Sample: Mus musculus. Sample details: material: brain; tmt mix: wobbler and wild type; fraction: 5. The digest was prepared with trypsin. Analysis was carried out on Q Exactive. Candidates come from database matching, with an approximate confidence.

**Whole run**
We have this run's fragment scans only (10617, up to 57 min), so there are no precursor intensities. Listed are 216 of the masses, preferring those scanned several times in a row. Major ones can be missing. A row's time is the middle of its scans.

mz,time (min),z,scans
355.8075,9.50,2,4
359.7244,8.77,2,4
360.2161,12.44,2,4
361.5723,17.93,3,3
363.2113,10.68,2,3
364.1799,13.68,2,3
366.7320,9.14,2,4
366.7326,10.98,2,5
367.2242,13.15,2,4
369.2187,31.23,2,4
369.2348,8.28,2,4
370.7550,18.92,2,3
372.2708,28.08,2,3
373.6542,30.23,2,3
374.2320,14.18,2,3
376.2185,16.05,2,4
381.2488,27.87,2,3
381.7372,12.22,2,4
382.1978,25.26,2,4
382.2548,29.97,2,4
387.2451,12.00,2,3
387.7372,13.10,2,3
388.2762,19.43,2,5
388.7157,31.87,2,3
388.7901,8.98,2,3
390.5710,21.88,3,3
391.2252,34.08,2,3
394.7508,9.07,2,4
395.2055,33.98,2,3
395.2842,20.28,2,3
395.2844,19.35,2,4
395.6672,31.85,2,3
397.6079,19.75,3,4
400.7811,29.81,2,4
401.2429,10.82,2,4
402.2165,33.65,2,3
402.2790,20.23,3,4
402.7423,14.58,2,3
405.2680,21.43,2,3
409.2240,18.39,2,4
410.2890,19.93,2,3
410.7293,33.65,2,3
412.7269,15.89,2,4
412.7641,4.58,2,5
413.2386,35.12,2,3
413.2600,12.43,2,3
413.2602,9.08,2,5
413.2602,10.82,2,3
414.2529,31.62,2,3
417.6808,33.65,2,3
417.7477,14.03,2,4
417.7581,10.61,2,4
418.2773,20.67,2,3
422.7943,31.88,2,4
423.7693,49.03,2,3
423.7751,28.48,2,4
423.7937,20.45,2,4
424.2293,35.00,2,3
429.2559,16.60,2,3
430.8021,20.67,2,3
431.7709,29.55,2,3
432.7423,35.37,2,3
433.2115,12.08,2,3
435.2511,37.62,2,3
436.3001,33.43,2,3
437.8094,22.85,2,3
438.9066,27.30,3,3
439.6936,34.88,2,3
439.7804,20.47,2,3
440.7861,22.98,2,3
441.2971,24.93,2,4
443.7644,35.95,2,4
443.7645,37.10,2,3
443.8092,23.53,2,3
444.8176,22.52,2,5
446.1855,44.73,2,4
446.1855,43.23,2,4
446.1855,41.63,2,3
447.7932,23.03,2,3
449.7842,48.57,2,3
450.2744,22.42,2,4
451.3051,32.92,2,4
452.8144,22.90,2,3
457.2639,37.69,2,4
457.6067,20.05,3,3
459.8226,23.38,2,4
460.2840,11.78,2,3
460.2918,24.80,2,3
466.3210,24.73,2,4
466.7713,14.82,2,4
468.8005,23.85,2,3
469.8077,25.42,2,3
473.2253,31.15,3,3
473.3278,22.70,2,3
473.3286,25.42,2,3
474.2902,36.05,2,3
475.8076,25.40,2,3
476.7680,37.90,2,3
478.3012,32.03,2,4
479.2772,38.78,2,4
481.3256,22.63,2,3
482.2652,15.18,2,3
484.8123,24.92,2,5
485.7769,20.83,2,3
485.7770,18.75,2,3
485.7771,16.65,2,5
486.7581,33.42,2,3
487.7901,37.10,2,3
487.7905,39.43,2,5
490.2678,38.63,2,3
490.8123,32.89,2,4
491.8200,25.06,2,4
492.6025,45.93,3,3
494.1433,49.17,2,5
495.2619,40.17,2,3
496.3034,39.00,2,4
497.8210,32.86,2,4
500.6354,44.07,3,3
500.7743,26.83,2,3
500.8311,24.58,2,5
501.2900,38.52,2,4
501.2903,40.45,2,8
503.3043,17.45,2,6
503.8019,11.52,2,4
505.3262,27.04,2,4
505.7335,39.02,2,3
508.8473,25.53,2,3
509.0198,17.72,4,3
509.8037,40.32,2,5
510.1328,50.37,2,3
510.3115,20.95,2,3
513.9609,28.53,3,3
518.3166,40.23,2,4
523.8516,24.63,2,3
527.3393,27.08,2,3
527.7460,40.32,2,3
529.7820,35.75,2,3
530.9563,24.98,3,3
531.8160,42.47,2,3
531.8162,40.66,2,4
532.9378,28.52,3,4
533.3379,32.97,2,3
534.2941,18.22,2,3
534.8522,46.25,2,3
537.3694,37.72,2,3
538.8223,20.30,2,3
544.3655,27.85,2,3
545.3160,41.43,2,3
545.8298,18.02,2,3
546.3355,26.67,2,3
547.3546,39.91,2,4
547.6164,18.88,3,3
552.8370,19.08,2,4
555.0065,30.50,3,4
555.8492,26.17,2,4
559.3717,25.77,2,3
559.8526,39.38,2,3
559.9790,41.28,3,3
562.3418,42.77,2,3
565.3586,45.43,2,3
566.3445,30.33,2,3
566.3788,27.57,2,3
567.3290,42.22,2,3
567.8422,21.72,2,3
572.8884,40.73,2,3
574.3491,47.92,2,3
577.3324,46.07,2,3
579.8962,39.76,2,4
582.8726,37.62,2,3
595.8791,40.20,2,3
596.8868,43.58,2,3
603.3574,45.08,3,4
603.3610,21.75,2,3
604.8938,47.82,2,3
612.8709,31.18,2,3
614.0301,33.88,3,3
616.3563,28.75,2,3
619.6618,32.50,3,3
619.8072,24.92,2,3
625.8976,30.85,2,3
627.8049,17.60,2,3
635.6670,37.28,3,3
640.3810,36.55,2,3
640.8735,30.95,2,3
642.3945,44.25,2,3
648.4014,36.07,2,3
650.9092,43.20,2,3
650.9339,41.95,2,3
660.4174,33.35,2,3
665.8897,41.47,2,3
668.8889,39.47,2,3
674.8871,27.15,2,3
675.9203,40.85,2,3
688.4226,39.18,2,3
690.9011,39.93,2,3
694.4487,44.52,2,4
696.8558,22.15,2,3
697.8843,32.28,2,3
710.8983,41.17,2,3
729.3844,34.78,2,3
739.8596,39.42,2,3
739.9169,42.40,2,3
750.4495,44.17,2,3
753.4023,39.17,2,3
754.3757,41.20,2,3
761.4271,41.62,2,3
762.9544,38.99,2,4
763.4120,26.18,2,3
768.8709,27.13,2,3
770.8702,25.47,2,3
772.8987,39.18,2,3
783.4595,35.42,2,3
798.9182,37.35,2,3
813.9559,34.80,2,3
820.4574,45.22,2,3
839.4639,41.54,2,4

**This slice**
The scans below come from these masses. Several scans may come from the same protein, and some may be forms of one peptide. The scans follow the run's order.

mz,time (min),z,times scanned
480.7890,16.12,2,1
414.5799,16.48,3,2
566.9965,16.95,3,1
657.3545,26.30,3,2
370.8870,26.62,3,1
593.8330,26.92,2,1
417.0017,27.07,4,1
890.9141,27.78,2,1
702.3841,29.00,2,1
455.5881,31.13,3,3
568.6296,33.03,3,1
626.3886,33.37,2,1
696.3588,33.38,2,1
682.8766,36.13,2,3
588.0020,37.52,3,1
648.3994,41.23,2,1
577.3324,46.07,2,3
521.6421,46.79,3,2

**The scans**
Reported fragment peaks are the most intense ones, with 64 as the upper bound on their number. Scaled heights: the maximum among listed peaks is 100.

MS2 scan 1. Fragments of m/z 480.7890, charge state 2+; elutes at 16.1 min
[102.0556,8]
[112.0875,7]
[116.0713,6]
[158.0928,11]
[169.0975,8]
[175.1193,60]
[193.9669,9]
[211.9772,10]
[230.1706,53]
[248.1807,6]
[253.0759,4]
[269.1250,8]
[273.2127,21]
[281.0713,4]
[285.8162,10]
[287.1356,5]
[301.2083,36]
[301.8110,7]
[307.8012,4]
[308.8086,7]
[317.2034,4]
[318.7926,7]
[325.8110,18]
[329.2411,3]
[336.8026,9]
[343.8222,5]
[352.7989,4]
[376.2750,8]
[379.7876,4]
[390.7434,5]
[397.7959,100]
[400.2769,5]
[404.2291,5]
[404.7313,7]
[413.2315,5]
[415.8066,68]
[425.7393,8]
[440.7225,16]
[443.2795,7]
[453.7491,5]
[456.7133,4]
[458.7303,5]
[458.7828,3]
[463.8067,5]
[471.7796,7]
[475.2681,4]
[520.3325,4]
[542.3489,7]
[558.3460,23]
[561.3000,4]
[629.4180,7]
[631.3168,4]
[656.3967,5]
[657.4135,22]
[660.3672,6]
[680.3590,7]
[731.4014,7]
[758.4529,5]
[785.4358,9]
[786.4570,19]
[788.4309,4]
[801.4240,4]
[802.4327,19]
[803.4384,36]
Plausible peptides: {"[TMT6plex]-AVTGVER": "very high"}
Protein: Gamma-aminobutyric acid receptor subunit beta-3 (Gabrb3, P63080)
Fragment annotation: 102.0556 [immonium E]; 112.0875 [immonium R-NH3]; 158.0928 [y1-NH3]; 175.1193 [y1]; 230.1706 [cleaved tag]; 273.2127 [a1]; 287.1356 [y2-NH3]; 301.2083 [b1]; 400.2769 [b2]; 471.7796 [precursor-H2O 2+]; 558.3460 [b4]; 561.3000 [y5]; 629.4180 [a5]; 657.4135 [b5]; 660.3672 [y6]; 786.4570 [b6]

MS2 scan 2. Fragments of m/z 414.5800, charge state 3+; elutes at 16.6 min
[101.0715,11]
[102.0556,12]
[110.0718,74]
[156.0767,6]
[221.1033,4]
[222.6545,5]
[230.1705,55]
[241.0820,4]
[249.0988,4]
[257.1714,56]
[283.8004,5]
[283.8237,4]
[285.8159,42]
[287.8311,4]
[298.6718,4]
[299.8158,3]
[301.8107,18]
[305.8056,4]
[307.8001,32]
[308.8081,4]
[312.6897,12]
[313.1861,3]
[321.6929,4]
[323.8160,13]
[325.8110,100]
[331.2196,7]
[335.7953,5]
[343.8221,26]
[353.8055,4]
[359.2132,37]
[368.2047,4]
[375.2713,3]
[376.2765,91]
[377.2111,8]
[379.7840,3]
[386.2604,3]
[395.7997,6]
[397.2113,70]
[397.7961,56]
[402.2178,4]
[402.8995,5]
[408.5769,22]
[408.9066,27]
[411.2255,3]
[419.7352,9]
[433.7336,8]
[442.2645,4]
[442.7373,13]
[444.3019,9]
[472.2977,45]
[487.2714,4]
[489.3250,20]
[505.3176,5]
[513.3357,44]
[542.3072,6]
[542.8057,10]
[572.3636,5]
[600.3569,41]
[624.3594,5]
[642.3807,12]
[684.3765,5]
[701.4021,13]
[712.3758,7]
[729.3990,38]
Plausible peptides: {"[TMT6plex]-DPSLSHK[TMT6plex]": "moderate"}
Protein: FYVE, RhoGEF and PH domain-containing protein 5 (Fgd5, Q80UZ0), if the peptide is right
Fragment annotation: 110.0718 [immonium H]; 230.1705 [cleaved tag]; 257.1714 [y2 2+]; 376.2765 [y1]; 408.5769 [precursor-H2O 3+]; 408.9066 [precursor-NH3 3+]; 433.7336 [b6 2+]; 513.3357 [y2]; 624.3594 [b4-H2O]; 701.4021 [a5]; 729.3990 [b5]

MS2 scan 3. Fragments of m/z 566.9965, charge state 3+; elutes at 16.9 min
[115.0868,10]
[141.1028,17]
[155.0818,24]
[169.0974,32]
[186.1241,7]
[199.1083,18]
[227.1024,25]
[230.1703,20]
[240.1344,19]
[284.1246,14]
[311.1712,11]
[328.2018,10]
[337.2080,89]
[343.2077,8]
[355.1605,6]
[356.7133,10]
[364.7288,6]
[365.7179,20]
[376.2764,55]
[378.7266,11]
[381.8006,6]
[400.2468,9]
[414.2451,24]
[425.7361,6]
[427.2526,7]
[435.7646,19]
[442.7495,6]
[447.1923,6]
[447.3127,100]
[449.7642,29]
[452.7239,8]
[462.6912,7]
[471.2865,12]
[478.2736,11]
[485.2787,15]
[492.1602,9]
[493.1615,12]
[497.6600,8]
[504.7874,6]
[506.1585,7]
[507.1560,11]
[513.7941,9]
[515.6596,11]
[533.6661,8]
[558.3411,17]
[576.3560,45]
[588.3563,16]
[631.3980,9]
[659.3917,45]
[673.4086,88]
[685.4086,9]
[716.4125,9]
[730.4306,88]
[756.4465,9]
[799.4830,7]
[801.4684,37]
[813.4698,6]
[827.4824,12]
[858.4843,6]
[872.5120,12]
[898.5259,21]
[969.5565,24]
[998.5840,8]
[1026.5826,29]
Plausible peptides: {"K[TMT6plex]TEAPAAAGPEAK[TMT6plex]": "high"}
Protein: Brain acid soluble protein 1 (Basp1, Q91XV3)
Fragment annotation: 141.1028 [internal-AP-CO]; 155.0818 [internal-GP]; 169.0974 [internal-AP]; 199.1083 [internal-PE-CO]; 227.1024 [internal-PE]; 230.1703 [cleaved tag]; 240.1344 [internal-APA]; 284.1246 [internal-GPE]; 311.1712 [internal-APAA]; 328.2018 [y4-H2O 2+]; 337.2080 [y4 2+]; 355.1605 [internal-AGPE]; 356.7133 [y5-H2O 2+]; 365.7179 [y5 2+]; 376.2764 [y1]; 378.7266 [b5 2+]; 414.2451 [b6 2+]; 447.3127 [y2]; 449.7642 [b7 2+]; 485.2787 [b8 2+]; 504.7874 [b9-H2O 2+]; 513.7941 [b9 2+]; 558.3411 [y3-H2O]; 576.3560 [y3]; 588.3563 [b3]; 631.3980 [a4]; 659.3917 [b4]; 673.4086 [y4]; 730.4306 [y5]; 756.4465 [b5]; 799.4830 [a6]; 801.4684 [y6]; 827.4824 [b6]; 872.5120 [y7]; 898.5259 [b7]; 969.5565 [b8]; 998.5840 [a9]; 1026.5826 [b9]

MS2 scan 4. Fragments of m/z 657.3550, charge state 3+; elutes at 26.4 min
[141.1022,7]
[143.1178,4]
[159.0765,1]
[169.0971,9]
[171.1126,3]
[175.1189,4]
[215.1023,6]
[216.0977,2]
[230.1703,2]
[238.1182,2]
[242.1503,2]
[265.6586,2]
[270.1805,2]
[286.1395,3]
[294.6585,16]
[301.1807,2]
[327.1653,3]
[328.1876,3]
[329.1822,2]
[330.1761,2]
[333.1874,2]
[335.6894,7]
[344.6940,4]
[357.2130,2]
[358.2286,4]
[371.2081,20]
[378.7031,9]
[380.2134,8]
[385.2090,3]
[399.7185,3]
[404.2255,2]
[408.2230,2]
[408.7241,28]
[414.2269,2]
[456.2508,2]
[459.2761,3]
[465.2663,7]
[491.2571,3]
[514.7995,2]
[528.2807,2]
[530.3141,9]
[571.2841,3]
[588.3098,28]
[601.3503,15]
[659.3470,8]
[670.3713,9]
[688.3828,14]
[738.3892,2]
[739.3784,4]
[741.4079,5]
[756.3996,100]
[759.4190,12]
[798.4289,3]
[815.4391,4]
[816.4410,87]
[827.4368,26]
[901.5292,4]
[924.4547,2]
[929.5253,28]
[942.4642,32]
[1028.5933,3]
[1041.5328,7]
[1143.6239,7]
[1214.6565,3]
Plausible peptides: {"[TMT6plex]-QTAASAGLVDAPAPSAASR": "very high"}
Protein: Synapsin-2 (Syn2, Q64332)
Fragment annotation: 141.1022 [internal-AP-CO]; 143.1178 [internal-GL-CO]; 159.0765 [internal-AS]; 169.0971 [internal-AP]; 171.1126 [internal-GL]; 175.1189 [y1]; 215.1023 [internal-VD]; 216.0977 [internal-SAG]; 230.1703 [cleaved tag]; 242.1503 [internal-AGL]; 270.1805 [internal-GLV]; 286.1395 [internal-VDA]; 294.6585 [y6 2+]; 327.1653 [internal-APSA]; 328.1876 [internal-LVD]; 329.1822 [internal-SAGL]; 330.1761 [y7 2+]; 333.1874 [y3]; 358.2286 [b1]; 378.7031 [y8 2+]; 385.2090 [internal-GLVD]; 404.2255 [y4]; 459.2761 [b2]; 491.2571 [y5]; 530.3141 [b3]; 571.2841 [y6-NH3]; 588.3098 [y6]; 601.3503 [b4]; 659.3470 [y7]; 670.3713 [b5-H2O]; 688.3828 [b5]; 738.3892 [y8-H2O]; 739.3784 [y8-NH3]; 741.4079 [b6-H2O]; 756.3996 [y8]; 759.4190 [b6]; 798.4289 [b7-H2O]; 816.4410 [b7]; 827.4368 [y9]; 901.5292 [a8]; 924.4547 [y10-H2O]; 929.5253 [b8]; 942.4642 [y10]; 1028.5933 [b9]; 1041.5328 [y11]; 1143.6239 [b10]; 1214.6565 [b11]

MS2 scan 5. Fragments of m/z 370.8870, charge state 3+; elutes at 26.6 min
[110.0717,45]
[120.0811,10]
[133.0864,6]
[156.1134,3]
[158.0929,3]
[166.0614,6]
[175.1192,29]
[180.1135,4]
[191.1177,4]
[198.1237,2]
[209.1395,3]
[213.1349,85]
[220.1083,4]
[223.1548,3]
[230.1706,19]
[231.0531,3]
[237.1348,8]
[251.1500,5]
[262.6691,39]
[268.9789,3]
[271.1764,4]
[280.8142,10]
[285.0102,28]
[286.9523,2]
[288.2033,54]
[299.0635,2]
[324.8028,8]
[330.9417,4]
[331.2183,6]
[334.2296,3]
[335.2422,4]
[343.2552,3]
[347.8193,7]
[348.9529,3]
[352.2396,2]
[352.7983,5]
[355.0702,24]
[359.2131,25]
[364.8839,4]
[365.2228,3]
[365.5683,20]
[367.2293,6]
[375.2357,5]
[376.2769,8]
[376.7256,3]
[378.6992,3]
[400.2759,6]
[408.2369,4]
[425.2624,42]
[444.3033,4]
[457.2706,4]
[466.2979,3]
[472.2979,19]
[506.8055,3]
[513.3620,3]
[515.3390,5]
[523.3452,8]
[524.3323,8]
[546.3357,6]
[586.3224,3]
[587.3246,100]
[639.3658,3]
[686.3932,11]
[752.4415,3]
Plausible peptides: {"[TMT6plex]-ELDVHLR": "very high"}
Protein: Membrane-associated guanylate kinase, WW and PDZ domain-containing protein 2 (Magi2, Q9WVQ1)
Fragment annotation: 110.0717 [immonium H]; 158.0929 [y1-NH3]; 175.1192 [y1]; 209.1395 [internal-VH-CO]; 213.1349 [y3 2+]; 223.1548 [internal-HL-CO]; 230.1706 [cleaved tag]; 237.1348 [internal-VH]; 251.1500 [internal-HL]; 262.6691 [y4 2+]; 271.1764 [y2-NH3]; 288.2033 [y2]; 331.2183 [a1]; 359.2131 [b1]; 364.8839 [precursor-H2O 3+]; 376.7256 [y6 2+]; 408.2369 [y3-NH3]; 425.2624 [y3]; 444.3033 [a2]; 472.2979 [b2]; 524.3323 [y4]; 587.3246 [b3]; 686.3932 [b4]; 752.4415 [y6]

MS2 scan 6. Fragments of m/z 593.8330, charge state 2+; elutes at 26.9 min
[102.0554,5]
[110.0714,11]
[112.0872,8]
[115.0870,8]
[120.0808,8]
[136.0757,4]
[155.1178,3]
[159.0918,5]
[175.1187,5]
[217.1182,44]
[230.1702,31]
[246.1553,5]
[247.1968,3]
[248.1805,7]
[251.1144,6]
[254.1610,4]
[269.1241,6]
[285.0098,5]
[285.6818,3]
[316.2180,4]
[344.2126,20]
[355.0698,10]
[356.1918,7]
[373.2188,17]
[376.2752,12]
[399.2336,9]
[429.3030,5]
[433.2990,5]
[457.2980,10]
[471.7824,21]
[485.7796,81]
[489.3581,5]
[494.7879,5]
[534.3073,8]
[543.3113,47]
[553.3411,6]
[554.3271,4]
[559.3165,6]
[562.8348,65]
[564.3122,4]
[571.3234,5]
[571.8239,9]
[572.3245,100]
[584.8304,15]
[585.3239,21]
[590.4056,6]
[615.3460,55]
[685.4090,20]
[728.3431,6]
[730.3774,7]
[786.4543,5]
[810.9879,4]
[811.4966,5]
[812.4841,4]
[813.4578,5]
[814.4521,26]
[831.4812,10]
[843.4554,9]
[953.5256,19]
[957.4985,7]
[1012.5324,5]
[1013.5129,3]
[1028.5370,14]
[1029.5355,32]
Plausible peptides: {"[TMT6plex]-NLDIERPT": "very high"}
Protein: Tubulin alpha-1A chain (Tuba1a, P68369) (or a close relative)
Fragment annotation: 102.0554 [y1-H2O]; 112.0872 [immonium R-NH3]; 217.1182 [y2]; 230.1702 [cleaved tag]; 254.1610 [internal-RP]; 316.2180 [a1]; 344.2126 [b1]; 356.1918 [y3-NH3]; 373.2188 [y3]; 399.2336 [internal-IER]; 429.3030 [a2]; 457.2980 [b2]; 485.7796 [b6 2+]; 534.3073 [b7 2+]; 572.3245 [b3]; 584.8304 [precursor-H2O 2+]; 585.3239 [precursor-NH3 2+]; 615.3460 [y5]; 685.4090 [b4]; 730.3774 [y6]; 786.4543 [a5]; 814.4521 [b5]; 843.4554 [y7]; 953.5256 [b6-NH3]

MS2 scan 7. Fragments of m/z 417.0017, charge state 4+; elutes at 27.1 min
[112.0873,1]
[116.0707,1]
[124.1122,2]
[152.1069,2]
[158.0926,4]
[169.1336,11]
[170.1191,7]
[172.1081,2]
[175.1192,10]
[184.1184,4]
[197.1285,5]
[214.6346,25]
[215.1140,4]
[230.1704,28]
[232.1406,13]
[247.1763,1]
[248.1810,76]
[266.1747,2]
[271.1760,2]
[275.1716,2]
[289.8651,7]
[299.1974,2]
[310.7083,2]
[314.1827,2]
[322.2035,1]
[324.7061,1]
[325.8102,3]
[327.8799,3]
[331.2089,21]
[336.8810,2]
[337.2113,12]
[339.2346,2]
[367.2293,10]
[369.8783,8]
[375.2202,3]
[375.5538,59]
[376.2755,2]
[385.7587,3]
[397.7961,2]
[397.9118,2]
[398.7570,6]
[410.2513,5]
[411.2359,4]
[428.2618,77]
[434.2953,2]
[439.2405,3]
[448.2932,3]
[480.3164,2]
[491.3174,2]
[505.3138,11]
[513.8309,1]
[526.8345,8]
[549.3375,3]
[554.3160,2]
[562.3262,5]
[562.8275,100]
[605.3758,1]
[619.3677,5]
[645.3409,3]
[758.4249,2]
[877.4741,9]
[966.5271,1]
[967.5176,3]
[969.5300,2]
Plausible peptides: {"GILRQITINDLPVGR": "very high"}
Protein: Peroxiredoxin-1 (Prdx1, P35700)
Fragment annotation: 112.0873 [immonium R-NH3]; 158.0926 [y1-NH3]; 169.1336 [internal-PV-CO]; 175.1192 [y1]; 197.1285 [internal-PV]; 214.6346 [y4 2+]; 215.1140 [y2-NH3]; 232.1406 [y2]; 271.1760 [y5 2+]; 314.1827 [y3-NH3]; 331.2089 [y3]; 410.2513 [y4-H2O]; 411.2359 [y4-NH3]; 428.2618 [y4]; 448.2932 [b8 2+]; 505.3138 [b9 2+]; 554.3160 [b10-NH3 2+]; 562.8275 [b10 2+]; 619.3677 [b11 2+]; 967.5176 [y9-NH3]

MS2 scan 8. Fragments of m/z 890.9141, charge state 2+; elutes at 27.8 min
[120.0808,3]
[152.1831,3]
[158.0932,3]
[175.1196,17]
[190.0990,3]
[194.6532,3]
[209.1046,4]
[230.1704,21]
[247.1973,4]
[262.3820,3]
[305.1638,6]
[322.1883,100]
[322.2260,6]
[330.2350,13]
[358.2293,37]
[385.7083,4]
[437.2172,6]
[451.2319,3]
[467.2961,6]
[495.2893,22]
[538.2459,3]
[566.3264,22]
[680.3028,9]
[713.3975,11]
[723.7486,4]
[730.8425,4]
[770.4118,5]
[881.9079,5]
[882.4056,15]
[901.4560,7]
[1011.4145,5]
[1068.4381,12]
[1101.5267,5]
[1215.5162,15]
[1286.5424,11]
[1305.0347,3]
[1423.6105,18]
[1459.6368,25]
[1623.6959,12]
Plausible peptides: {"[TMT6plex]-QHAFGMAENEDFR": "very high"}
Protein: Synapsin-2 (Syn2, Q64332)
Fragment annotation: 120.0808 [immonium F]; 158.0932 [y1-NH3]; 175.1196 [y1]; 209.1046 [internal-HA]; 230.1704 [cleaved tag]; 305.1638 [y2-NH3]; 322.1883 [y2]; 330.2350 [a1]; 358.2293 [b1]; 437.2172 [y3]; 451.2319 [b6 2+]; 467.2961 [a2]; 495.2893 [b2]; 566.3264 [b3]; 680.3028 [y5]; 713.3975 [b4]; 770.4118 [b5]; 881.9079 [precursor-H2O 2+]; 882.4056 [precursor-NH3 2+]; 901.4560 [b6]; 1011.4145 [y8]; 1068.4381 [y9]; 1101.5267 [b8]; 1215.5162 [y10]; 1286.5424 [y11]; 1423.6105 [y12]; 1459.6368 [b11]

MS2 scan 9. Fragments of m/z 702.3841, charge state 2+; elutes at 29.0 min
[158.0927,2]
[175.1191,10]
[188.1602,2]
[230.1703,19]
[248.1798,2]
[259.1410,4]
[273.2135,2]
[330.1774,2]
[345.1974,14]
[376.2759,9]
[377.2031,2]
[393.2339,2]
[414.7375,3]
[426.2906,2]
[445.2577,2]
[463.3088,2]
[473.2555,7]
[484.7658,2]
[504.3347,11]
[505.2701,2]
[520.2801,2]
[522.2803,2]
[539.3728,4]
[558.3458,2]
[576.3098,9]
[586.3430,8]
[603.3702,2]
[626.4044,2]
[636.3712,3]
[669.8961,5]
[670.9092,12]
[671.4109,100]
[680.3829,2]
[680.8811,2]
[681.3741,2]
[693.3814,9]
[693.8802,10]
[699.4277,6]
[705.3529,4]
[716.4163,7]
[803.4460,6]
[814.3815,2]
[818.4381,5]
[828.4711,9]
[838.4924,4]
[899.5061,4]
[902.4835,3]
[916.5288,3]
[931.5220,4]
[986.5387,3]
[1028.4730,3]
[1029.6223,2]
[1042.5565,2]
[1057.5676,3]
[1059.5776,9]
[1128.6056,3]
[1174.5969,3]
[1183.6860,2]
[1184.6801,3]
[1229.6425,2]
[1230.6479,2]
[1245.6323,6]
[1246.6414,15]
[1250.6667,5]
Plausible peptides: {"[TMT6plex]-DQLLEASAATR": "very high"}
Protein: Inositol 1,4,5-trisphosphate-gated calcium channel ITPR1 (Itpr1, P11881)
Fragment annotation: 158.0927 [y1-NH3]; 175.1191 [y1]; 230.1703 [cleaved tag]; 259.1410 [y2-NH3]; 330.1774 [y3-NH3]; 345.1974 [b1]; 445.2577 [a2]; 473.2555 [b2]; 505.2701 [y5]; 558.3458 [a3]; 576.3098 [y6]; 586.3430 [b3]; 693.3814 [precursor-H2O 2+]; 693.8802 [precursor-NH3 2+]; 699.4277 [b4]; 705.3529 [y7]; 818.4381 [y8]; 828.4711 [b5]; 899.5061 [b6]; 931.5220 [y9]; 986.5387 [b7]; 1042.5565 [y10-NH3]; 1057.5676 [b8]; 1059.5776 [y10]; 1128.6056 [b9]; 1229.6425 [b10]; 1230.6479 [b10 iso1]

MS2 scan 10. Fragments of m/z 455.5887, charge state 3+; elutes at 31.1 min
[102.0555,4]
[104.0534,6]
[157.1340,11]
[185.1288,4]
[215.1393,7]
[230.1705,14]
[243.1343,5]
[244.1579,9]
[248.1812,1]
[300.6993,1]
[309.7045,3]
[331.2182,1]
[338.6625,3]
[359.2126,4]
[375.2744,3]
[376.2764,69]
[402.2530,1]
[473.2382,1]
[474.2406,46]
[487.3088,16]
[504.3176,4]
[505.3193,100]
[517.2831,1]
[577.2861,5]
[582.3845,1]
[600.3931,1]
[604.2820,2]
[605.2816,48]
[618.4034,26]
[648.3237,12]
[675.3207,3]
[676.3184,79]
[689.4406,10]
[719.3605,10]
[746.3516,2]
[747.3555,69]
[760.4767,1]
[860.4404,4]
Plausible peptides: {"[TMT6plex]-EDMAALEK[TMT6plex]": "very high"}
Protein: Tubulin alpha-1A chain (Tuba1a, P68369) (or a close relative)
Fragment annotation: 102.0555 [immonium E]; 104.0534 [immonium M]; 157.1340 [internal-AL-CO]; 185.1288 [internal-AL]; 215.1393 [internal-LE-CO]; 230.1705 [cleaved tag]; 243.1343 [internal-LE]; 244.1579 [y2-H2O 2+]; 300.6993 [y3-H2O 2+]; 309.7045 [y3 2+]; 331.2182 [a1]; 359.2126 [b1]; 376.2764 [y1]; 474.2406 [b2]; 487.3088 [y2-H2O]; 505.3193 [y2]; 577.2861 [a3]; 600.3931 [y3-H2O]; 605.2816 [b3]; 618.4034 [y3]; 648.3237 [a4]; 676.3184 [b4]; 689.4406 [y4]; 719.3605 [a5]; 747.3555 [b5]; 760.4767 [y5]; 860.4404 [b6]

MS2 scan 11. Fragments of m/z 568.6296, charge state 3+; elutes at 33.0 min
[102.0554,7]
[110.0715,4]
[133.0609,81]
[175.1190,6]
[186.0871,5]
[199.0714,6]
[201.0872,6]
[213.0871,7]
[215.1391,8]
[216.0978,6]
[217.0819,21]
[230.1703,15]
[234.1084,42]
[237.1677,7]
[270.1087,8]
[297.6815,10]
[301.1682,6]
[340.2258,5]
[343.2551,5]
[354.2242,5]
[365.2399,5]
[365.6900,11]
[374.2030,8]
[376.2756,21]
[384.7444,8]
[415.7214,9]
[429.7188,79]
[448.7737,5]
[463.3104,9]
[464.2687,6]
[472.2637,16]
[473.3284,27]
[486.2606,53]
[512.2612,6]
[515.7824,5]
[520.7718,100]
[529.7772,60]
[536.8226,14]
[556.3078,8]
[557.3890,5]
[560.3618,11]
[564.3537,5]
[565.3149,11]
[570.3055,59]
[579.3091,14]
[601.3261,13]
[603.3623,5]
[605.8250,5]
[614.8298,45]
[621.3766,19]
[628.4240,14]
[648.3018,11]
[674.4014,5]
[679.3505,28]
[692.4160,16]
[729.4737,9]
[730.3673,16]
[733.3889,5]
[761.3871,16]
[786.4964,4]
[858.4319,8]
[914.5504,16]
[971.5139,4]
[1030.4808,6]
Plausible peptides: {"[TMT6plex]-AYHEQLSVAEITN": "very high"}
Protein: Tubulin alpha-1A chain (Tuba1a, P68369) (or a close relative)
Fragment annotation: 102.0554 [immonium E]; 110.0715 [immonium H]; 133.0609 [y1]; 201.0872 [internal-AE]; 215.1391 [internal-IT]; 216.0978 [y2-H2O]; 217.0819 [y2-NH3]; 230.1703 [cleaved tag]; 234.1084 [y2]; 301.1682 [b3 2+]; 365.6900 [b4 2+]; 429.7188 [b5 2+]; 464.2687 [b2]; 486.2606 [b6 2+]; 520.7718 [b7-H2O 2+]; 529.7772 [b7 2+]; 570.3055 [b8-H2O 2+]; 579.3091 [b8 2+]; 601.3261 [b3]; 605.8250 [b9-H2O 2+]; 614.8298 [b9 2+]; 679.3505 [b10 2+]; 730.3673 [b4]; 858.4319 [b5]; 971.5139 [b6]

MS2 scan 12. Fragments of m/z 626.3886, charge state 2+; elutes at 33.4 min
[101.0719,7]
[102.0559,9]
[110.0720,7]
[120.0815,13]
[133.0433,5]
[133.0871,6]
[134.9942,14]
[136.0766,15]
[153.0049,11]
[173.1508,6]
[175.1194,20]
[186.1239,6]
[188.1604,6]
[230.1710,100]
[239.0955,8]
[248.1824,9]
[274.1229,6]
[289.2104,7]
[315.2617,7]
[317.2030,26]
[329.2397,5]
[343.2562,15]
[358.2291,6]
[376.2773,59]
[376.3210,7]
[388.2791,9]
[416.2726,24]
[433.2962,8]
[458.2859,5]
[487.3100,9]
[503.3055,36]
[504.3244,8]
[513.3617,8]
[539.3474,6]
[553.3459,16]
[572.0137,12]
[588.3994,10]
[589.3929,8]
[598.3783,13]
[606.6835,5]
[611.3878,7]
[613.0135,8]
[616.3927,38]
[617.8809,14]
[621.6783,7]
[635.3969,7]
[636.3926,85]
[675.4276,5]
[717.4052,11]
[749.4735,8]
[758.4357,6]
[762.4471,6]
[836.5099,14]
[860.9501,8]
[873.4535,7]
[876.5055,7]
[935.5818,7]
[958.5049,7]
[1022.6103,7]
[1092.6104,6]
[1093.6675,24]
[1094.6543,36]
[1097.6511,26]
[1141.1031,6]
Plausible peptides: {"[TMT6plex]-SVSLPYK[TMT6plex]": "very high"}
Protein: Contactin-associated protein-like 4 (Cntnap4, Q99P47)
Fragment annotation: 136.0766 [immonium Y]; 230.1710 [cleaved tag]; 289.2104 [a1]; 317.2030 [b1]; 376.2773 [y1]; 388.2791 [a2]; 416.2726 [b2]; 503.3055 [b3]; 539.3474 [y2]; 598.3783 [b4-H2O]; 616.3927 [b4]; 617.8809 [precursor-NH3 2+]; 636.3926 [y3]; 749.4735 [y4]; 836.5099 [y5]; 876.5055 [b6]; 935.5818 [y6]

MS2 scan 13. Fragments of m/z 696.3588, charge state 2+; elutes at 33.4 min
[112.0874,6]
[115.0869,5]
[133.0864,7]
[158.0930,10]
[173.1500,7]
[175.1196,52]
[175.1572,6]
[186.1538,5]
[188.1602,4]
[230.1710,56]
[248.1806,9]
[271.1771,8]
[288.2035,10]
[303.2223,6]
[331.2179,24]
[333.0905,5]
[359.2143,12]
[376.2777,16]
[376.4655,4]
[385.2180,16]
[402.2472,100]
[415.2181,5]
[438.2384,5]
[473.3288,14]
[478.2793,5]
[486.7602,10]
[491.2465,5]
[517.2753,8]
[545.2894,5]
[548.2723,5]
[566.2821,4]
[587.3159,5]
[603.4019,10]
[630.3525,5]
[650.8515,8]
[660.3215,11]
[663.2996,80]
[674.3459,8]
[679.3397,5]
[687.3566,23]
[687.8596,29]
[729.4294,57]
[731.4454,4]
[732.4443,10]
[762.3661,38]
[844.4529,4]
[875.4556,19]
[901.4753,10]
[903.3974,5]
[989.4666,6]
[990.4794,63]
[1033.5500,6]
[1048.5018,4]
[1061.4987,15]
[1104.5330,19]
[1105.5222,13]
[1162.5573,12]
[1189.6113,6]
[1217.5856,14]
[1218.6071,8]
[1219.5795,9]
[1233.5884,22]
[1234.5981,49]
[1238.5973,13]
Plausible peptides: {"[TMT6plex]-TC[Carbamidomethyl]GDVLDNLR": "very high"}
Protein: Spermine synthase (Sms, P97355)
Fragment annotation: 112.0874 [immonium R-NH3]; 158.0930 [y1-NH3]; 175.1196 [y1]; 230.1710 [cleaved tag]; 271.1771 [y2-NH3]; 288.2035 [y2]; 303.2223 [a1]; 331.2179 [b1]; 385.2180 [y3-NH3]; 402.2472 [y3]; 491.2465 [b2]; 517.2753 [y4]; 548.2723 [b3]; 630.3525 [y5]; 663.2996 [b4]; 687.3566 [precursor-H2O 2+]; 687.8596 [precursor-H2O 2+ iso1]; 729.4294 [y6]; 762.3661 [b5]; 844.4529 [y7]; 875.4556 [b6]; 901.4753 [y8]; 990.4794 [b7]; 1061.4987 [y9]; 1104.5330 [b8]

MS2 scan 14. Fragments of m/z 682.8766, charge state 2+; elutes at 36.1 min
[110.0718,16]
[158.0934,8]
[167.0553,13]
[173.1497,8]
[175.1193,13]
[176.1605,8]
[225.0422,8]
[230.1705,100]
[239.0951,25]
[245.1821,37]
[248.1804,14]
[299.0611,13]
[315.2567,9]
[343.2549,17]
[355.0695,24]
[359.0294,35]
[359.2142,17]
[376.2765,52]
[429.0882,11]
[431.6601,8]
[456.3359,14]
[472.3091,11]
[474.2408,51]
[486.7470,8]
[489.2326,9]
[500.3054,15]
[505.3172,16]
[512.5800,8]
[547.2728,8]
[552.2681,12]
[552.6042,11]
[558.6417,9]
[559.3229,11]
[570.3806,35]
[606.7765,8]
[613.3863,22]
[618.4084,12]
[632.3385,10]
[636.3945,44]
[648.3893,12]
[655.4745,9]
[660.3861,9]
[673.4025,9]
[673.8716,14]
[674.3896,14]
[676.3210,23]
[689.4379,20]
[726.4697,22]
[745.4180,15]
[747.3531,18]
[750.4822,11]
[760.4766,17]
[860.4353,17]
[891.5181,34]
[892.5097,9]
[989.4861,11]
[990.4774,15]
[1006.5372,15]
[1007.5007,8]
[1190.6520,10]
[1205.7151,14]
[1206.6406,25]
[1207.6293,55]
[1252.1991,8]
The same neutral mass as scan 10, at another charge, but 5 min later. The peaks in common include that scan's b4, b5, b6, y1, y2, y3, y4 and y5.
Plausible peptides: {"[TMT6plex]-EDMAALEK[TMT6plex]": "very high"}
Protein: Tubulin alpha-1A chain (Tuba1a, P68369) (or a close relative)
Fragment annotation: 230.1705 [cleaved tag]; 359.2142 [b1]; 376.2765 [y1]; 474.2408 [b2]; 505.3172 [y2]; 618.4084 [y3]; 673.8716 [precursor-H2O 2+]; 676.3210 [b4]; 689.4379 [y4]; 747.3531 [b5]; 760.4766 [y5]; 860.4353 [b6]; 891.5181 [y6]; 989.4861 [b7]; 1006.5372 [y7]

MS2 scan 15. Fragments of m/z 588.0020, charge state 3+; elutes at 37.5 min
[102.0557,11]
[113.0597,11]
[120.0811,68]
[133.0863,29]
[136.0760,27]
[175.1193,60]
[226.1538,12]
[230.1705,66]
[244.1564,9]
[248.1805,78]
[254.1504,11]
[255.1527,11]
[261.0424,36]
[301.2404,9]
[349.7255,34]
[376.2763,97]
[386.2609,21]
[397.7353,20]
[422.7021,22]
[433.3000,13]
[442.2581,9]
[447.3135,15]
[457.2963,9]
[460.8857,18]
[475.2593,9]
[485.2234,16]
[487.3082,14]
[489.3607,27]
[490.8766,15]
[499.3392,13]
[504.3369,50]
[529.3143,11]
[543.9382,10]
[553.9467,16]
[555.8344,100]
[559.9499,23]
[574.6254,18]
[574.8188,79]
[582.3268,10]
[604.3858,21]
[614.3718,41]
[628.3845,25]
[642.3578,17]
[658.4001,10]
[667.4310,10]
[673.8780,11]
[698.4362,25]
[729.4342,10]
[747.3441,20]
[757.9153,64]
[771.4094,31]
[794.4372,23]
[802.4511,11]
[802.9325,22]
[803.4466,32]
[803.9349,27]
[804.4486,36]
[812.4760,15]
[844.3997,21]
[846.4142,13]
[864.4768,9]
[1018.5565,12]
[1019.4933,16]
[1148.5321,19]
Plausible peptides: {"[TMT6plex]-EGIVTTAEQDIK[TMT6plex]": "high"}
Protein: Heat shock protein 75 kDa, mitochondrial (Trap1, Q9CQN1)
Fragment annotation: 102.0557 [immonium E]; 230.1705 [cleaved tag]; 376.2763 [y1]; 489.3607 [y2]; 529.3143 [b3]; 582.3268 [precursor-NH3 3+]; 604.3858 [y3]; 628.3845 [b4]; 673.8780 [y10 2+]; 729.4342 [b5]; 812.4760 [b6-H2O]

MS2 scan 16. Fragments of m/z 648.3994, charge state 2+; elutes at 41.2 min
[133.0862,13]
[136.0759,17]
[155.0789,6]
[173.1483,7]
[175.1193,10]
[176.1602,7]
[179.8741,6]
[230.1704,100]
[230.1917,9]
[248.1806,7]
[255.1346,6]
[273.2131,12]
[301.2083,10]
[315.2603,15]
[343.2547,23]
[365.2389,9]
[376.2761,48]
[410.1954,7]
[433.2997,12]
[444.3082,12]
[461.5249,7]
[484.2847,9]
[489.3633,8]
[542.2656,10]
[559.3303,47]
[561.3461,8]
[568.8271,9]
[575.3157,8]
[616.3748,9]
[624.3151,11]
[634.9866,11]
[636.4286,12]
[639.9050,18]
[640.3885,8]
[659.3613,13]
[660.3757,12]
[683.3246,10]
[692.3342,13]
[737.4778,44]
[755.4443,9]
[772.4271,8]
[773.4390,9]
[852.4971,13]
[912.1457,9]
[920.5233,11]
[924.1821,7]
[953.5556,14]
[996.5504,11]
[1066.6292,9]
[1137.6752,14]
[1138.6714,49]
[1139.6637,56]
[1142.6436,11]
Plausible peptides: {"[TMT6plex]-LTDTFLK[TMT6plex]": "very high"}
Protein: Trafficking protein particle complex subunit 13 (Trappc13, Q3TIR1)
Fragment annotation: 230.1704 [cleaved tag]; 315.2603 [a1]; 343.2547 [b1]; 376.2761 [y1]; 444.3082 [b2]; 489.3633 [y2]; 559.3303 [b3]; 636.4286 [y3]; 660.3757 [b4]; 737.4778 [y4]; 852.4971 [y5]; 920.5233 [b6]; 953.5556 [y6]

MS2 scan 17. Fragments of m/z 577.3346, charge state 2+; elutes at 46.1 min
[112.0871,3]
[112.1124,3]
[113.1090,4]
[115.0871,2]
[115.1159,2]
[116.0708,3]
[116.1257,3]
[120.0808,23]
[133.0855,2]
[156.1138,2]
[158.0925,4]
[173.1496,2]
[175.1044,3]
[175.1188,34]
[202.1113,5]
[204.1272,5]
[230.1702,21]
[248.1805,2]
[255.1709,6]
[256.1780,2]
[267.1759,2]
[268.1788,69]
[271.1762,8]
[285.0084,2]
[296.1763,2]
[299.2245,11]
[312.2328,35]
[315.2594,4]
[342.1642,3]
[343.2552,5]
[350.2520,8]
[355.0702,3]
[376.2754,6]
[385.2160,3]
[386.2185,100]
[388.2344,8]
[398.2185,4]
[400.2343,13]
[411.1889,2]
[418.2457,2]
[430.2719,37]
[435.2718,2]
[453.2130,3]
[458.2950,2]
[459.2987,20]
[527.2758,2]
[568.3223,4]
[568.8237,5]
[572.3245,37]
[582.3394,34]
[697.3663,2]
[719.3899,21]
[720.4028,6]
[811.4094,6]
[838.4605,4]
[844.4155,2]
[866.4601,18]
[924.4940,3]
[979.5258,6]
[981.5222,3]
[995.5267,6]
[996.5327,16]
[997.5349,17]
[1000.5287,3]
Plausible peptides: {"[TMT6plex]-INDFFLR": "very high"}
Protein: Inositol 1,4,5-trisphosphate-gated calcium channel ITPR1 (Itpr1, P11881)
Fragment annotation: 112.0871 [immonium R-NH3]; 120.0808 [immonium F]; 158.0925 [y1-NH3]; 175.1188 [y1]; 230.1702 [cleaved tag]; 271.1762 [y2-NH3]; 315.2594 [a1]; 343.2552 [b1]; 418.2457 [y3-NH3]; 435.2718 [y3]; 568.3223 [precursor-H2O 2+]; 568.8237 [precursor-NH3 2+]; 572.3245 [b3]; 582.3394 [y4]; 697.3663 [y5]; 719.3899 [b4]; 811.4094 [y6]; 838.4605 [a5]; 866.4601 [b5]

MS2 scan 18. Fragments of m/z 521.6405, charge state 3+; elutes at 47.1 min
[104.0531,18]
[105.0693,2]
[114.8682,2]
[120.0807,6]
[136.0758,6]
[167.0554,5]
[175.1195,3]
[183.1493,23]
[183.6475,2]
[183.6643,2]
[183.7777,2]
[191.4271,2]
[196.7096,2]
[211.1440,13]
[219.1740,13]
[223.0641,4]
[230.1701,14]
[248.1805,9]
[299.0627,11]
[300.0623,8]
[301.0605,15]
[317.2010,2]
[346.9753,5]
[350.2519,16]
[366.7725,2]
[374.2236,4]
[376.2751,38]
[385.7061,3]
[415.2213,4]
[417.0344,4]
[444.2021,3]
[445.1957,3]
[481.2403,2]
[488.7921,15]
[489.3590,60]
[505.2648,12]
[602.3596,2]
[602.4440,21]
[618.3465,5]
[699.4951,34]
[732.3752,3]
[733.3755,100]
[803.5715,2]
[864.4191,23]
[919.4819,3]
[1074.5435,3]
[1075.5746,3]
Plausible peptides: {"[TMT6plex]-GSMIDMPLLK[TMT6plex]": "very high"}
Protein: Citramalyl-CoA lyase, mitochondrial (Clybl, Q8R4N0)
Fragment annotation: 104.0531 [immonium M]; 183.1493 [internal-PL-CO]; 211.1440 [internal-PL]; 230.1701 [cleaved tag]; 350.2519 [y4 2+]; 374.2236 [b2]; 376.2751 [y1]; 489.3590 [y2]; 505.2648 [b3]; 602.4440 [y3]; 618.3465 [b4]; 699.4951 [y4]; 733.3755 [b5]; 864.4191 [b6]; 1074.5435 [b8]

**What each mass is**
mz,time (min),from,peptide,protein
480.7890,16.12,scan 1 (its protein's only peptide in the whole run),[TMT6plex]-AVTGVER,Gabrb3 (rests on one peptide)
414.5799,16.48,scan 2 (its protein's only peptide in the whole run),[TMT6plex]-DPSLSHK[TMT6plex] (uncertain),"Fgd5, if the peptide is right (rests on one peptide)"
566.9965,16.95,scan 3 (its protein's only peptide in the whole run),K[TMT6plex]TEAPAAAGPEAK[TMT6plex],Basp1 (rests on one peptide)
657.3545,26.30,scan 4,[TMT6plex]-QTAASAGLVDAPAPSAASR,Syn2
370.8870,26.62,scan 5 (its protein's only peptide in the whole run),[TMT6plex]-ELDVHLR,Magi2 (rests on one peptide)
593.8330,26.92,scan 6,[TMT6plex]-NLDIERPT,Tuba1a (or a close relative)
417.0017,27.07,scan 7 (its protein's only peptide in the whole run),GILRQITINDLPVGR,Prdx1 (rests on one peptide)
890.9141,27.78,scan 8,[TMT6plex]-QHAFGMAENEDFR,Syn2
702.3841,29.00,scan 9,[TMT6plex]-DQLLEASAATR,Itpr1
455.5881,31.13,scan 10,[TMT6plex]-EDMAALEK[TMT6plex],Tuba1a (or a close relative)
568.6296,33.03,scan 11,[TMT6plex]-AYHEQLSVAEITN,Tuba1a (or a close relative)
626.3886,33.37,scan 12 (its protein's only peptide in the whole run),[TMT6plex]-SVSLPYK[TMT6plex],Cntnap4 (rests on one peptide)
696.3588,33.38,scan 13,[TMT6plex]-TC[Carbamidomethyl]GDVLDNLR,Sms
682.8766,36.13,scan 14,[TMT6plex]-EDMAALEK[TMT6plex],Tuba1a (or a close relative)
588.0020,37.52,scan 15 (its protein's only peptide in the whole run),[TMT6plex]-EGIVTTAEQDIK[TMT6plex],Trap1 (rests on one peptide)
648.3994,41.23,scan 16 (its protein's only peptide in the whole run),[TMT6plex]-LTDTFLK[TMT6plex],Trappc13 (rests on one peptide)
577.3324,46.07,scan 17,[TMT6plex]-INDFFLR,Itpr1
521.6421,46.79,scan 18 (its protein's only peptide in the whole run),[TMT6plex]-GSMIDMPLLK[TMT6plex],Clybl (rests on one peptide)

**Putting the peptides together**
- Scans 4 and 8: 2 peptides of Synapsin-2 (Syn2, Q64332). These scans cover residues 94-112 and 188-200 of its 586 residues.
- Scans 6, 10, 11 and 14: 3 peptides of Tubulin alpha-1A chain (Tuba1a, P68369). These scans cover residues 216-223, 281-293 and 423-430 of its 451 residues. Each could also come from a close relative.
- Scans 9 and 17: 2 peptides of Inositol 1,4,5-trisphosphate-gated calcium channel ITPR1 (Itpr1, P11881). These scans cover residues 1913-1923 and 2239-2245 of its 2749 residues.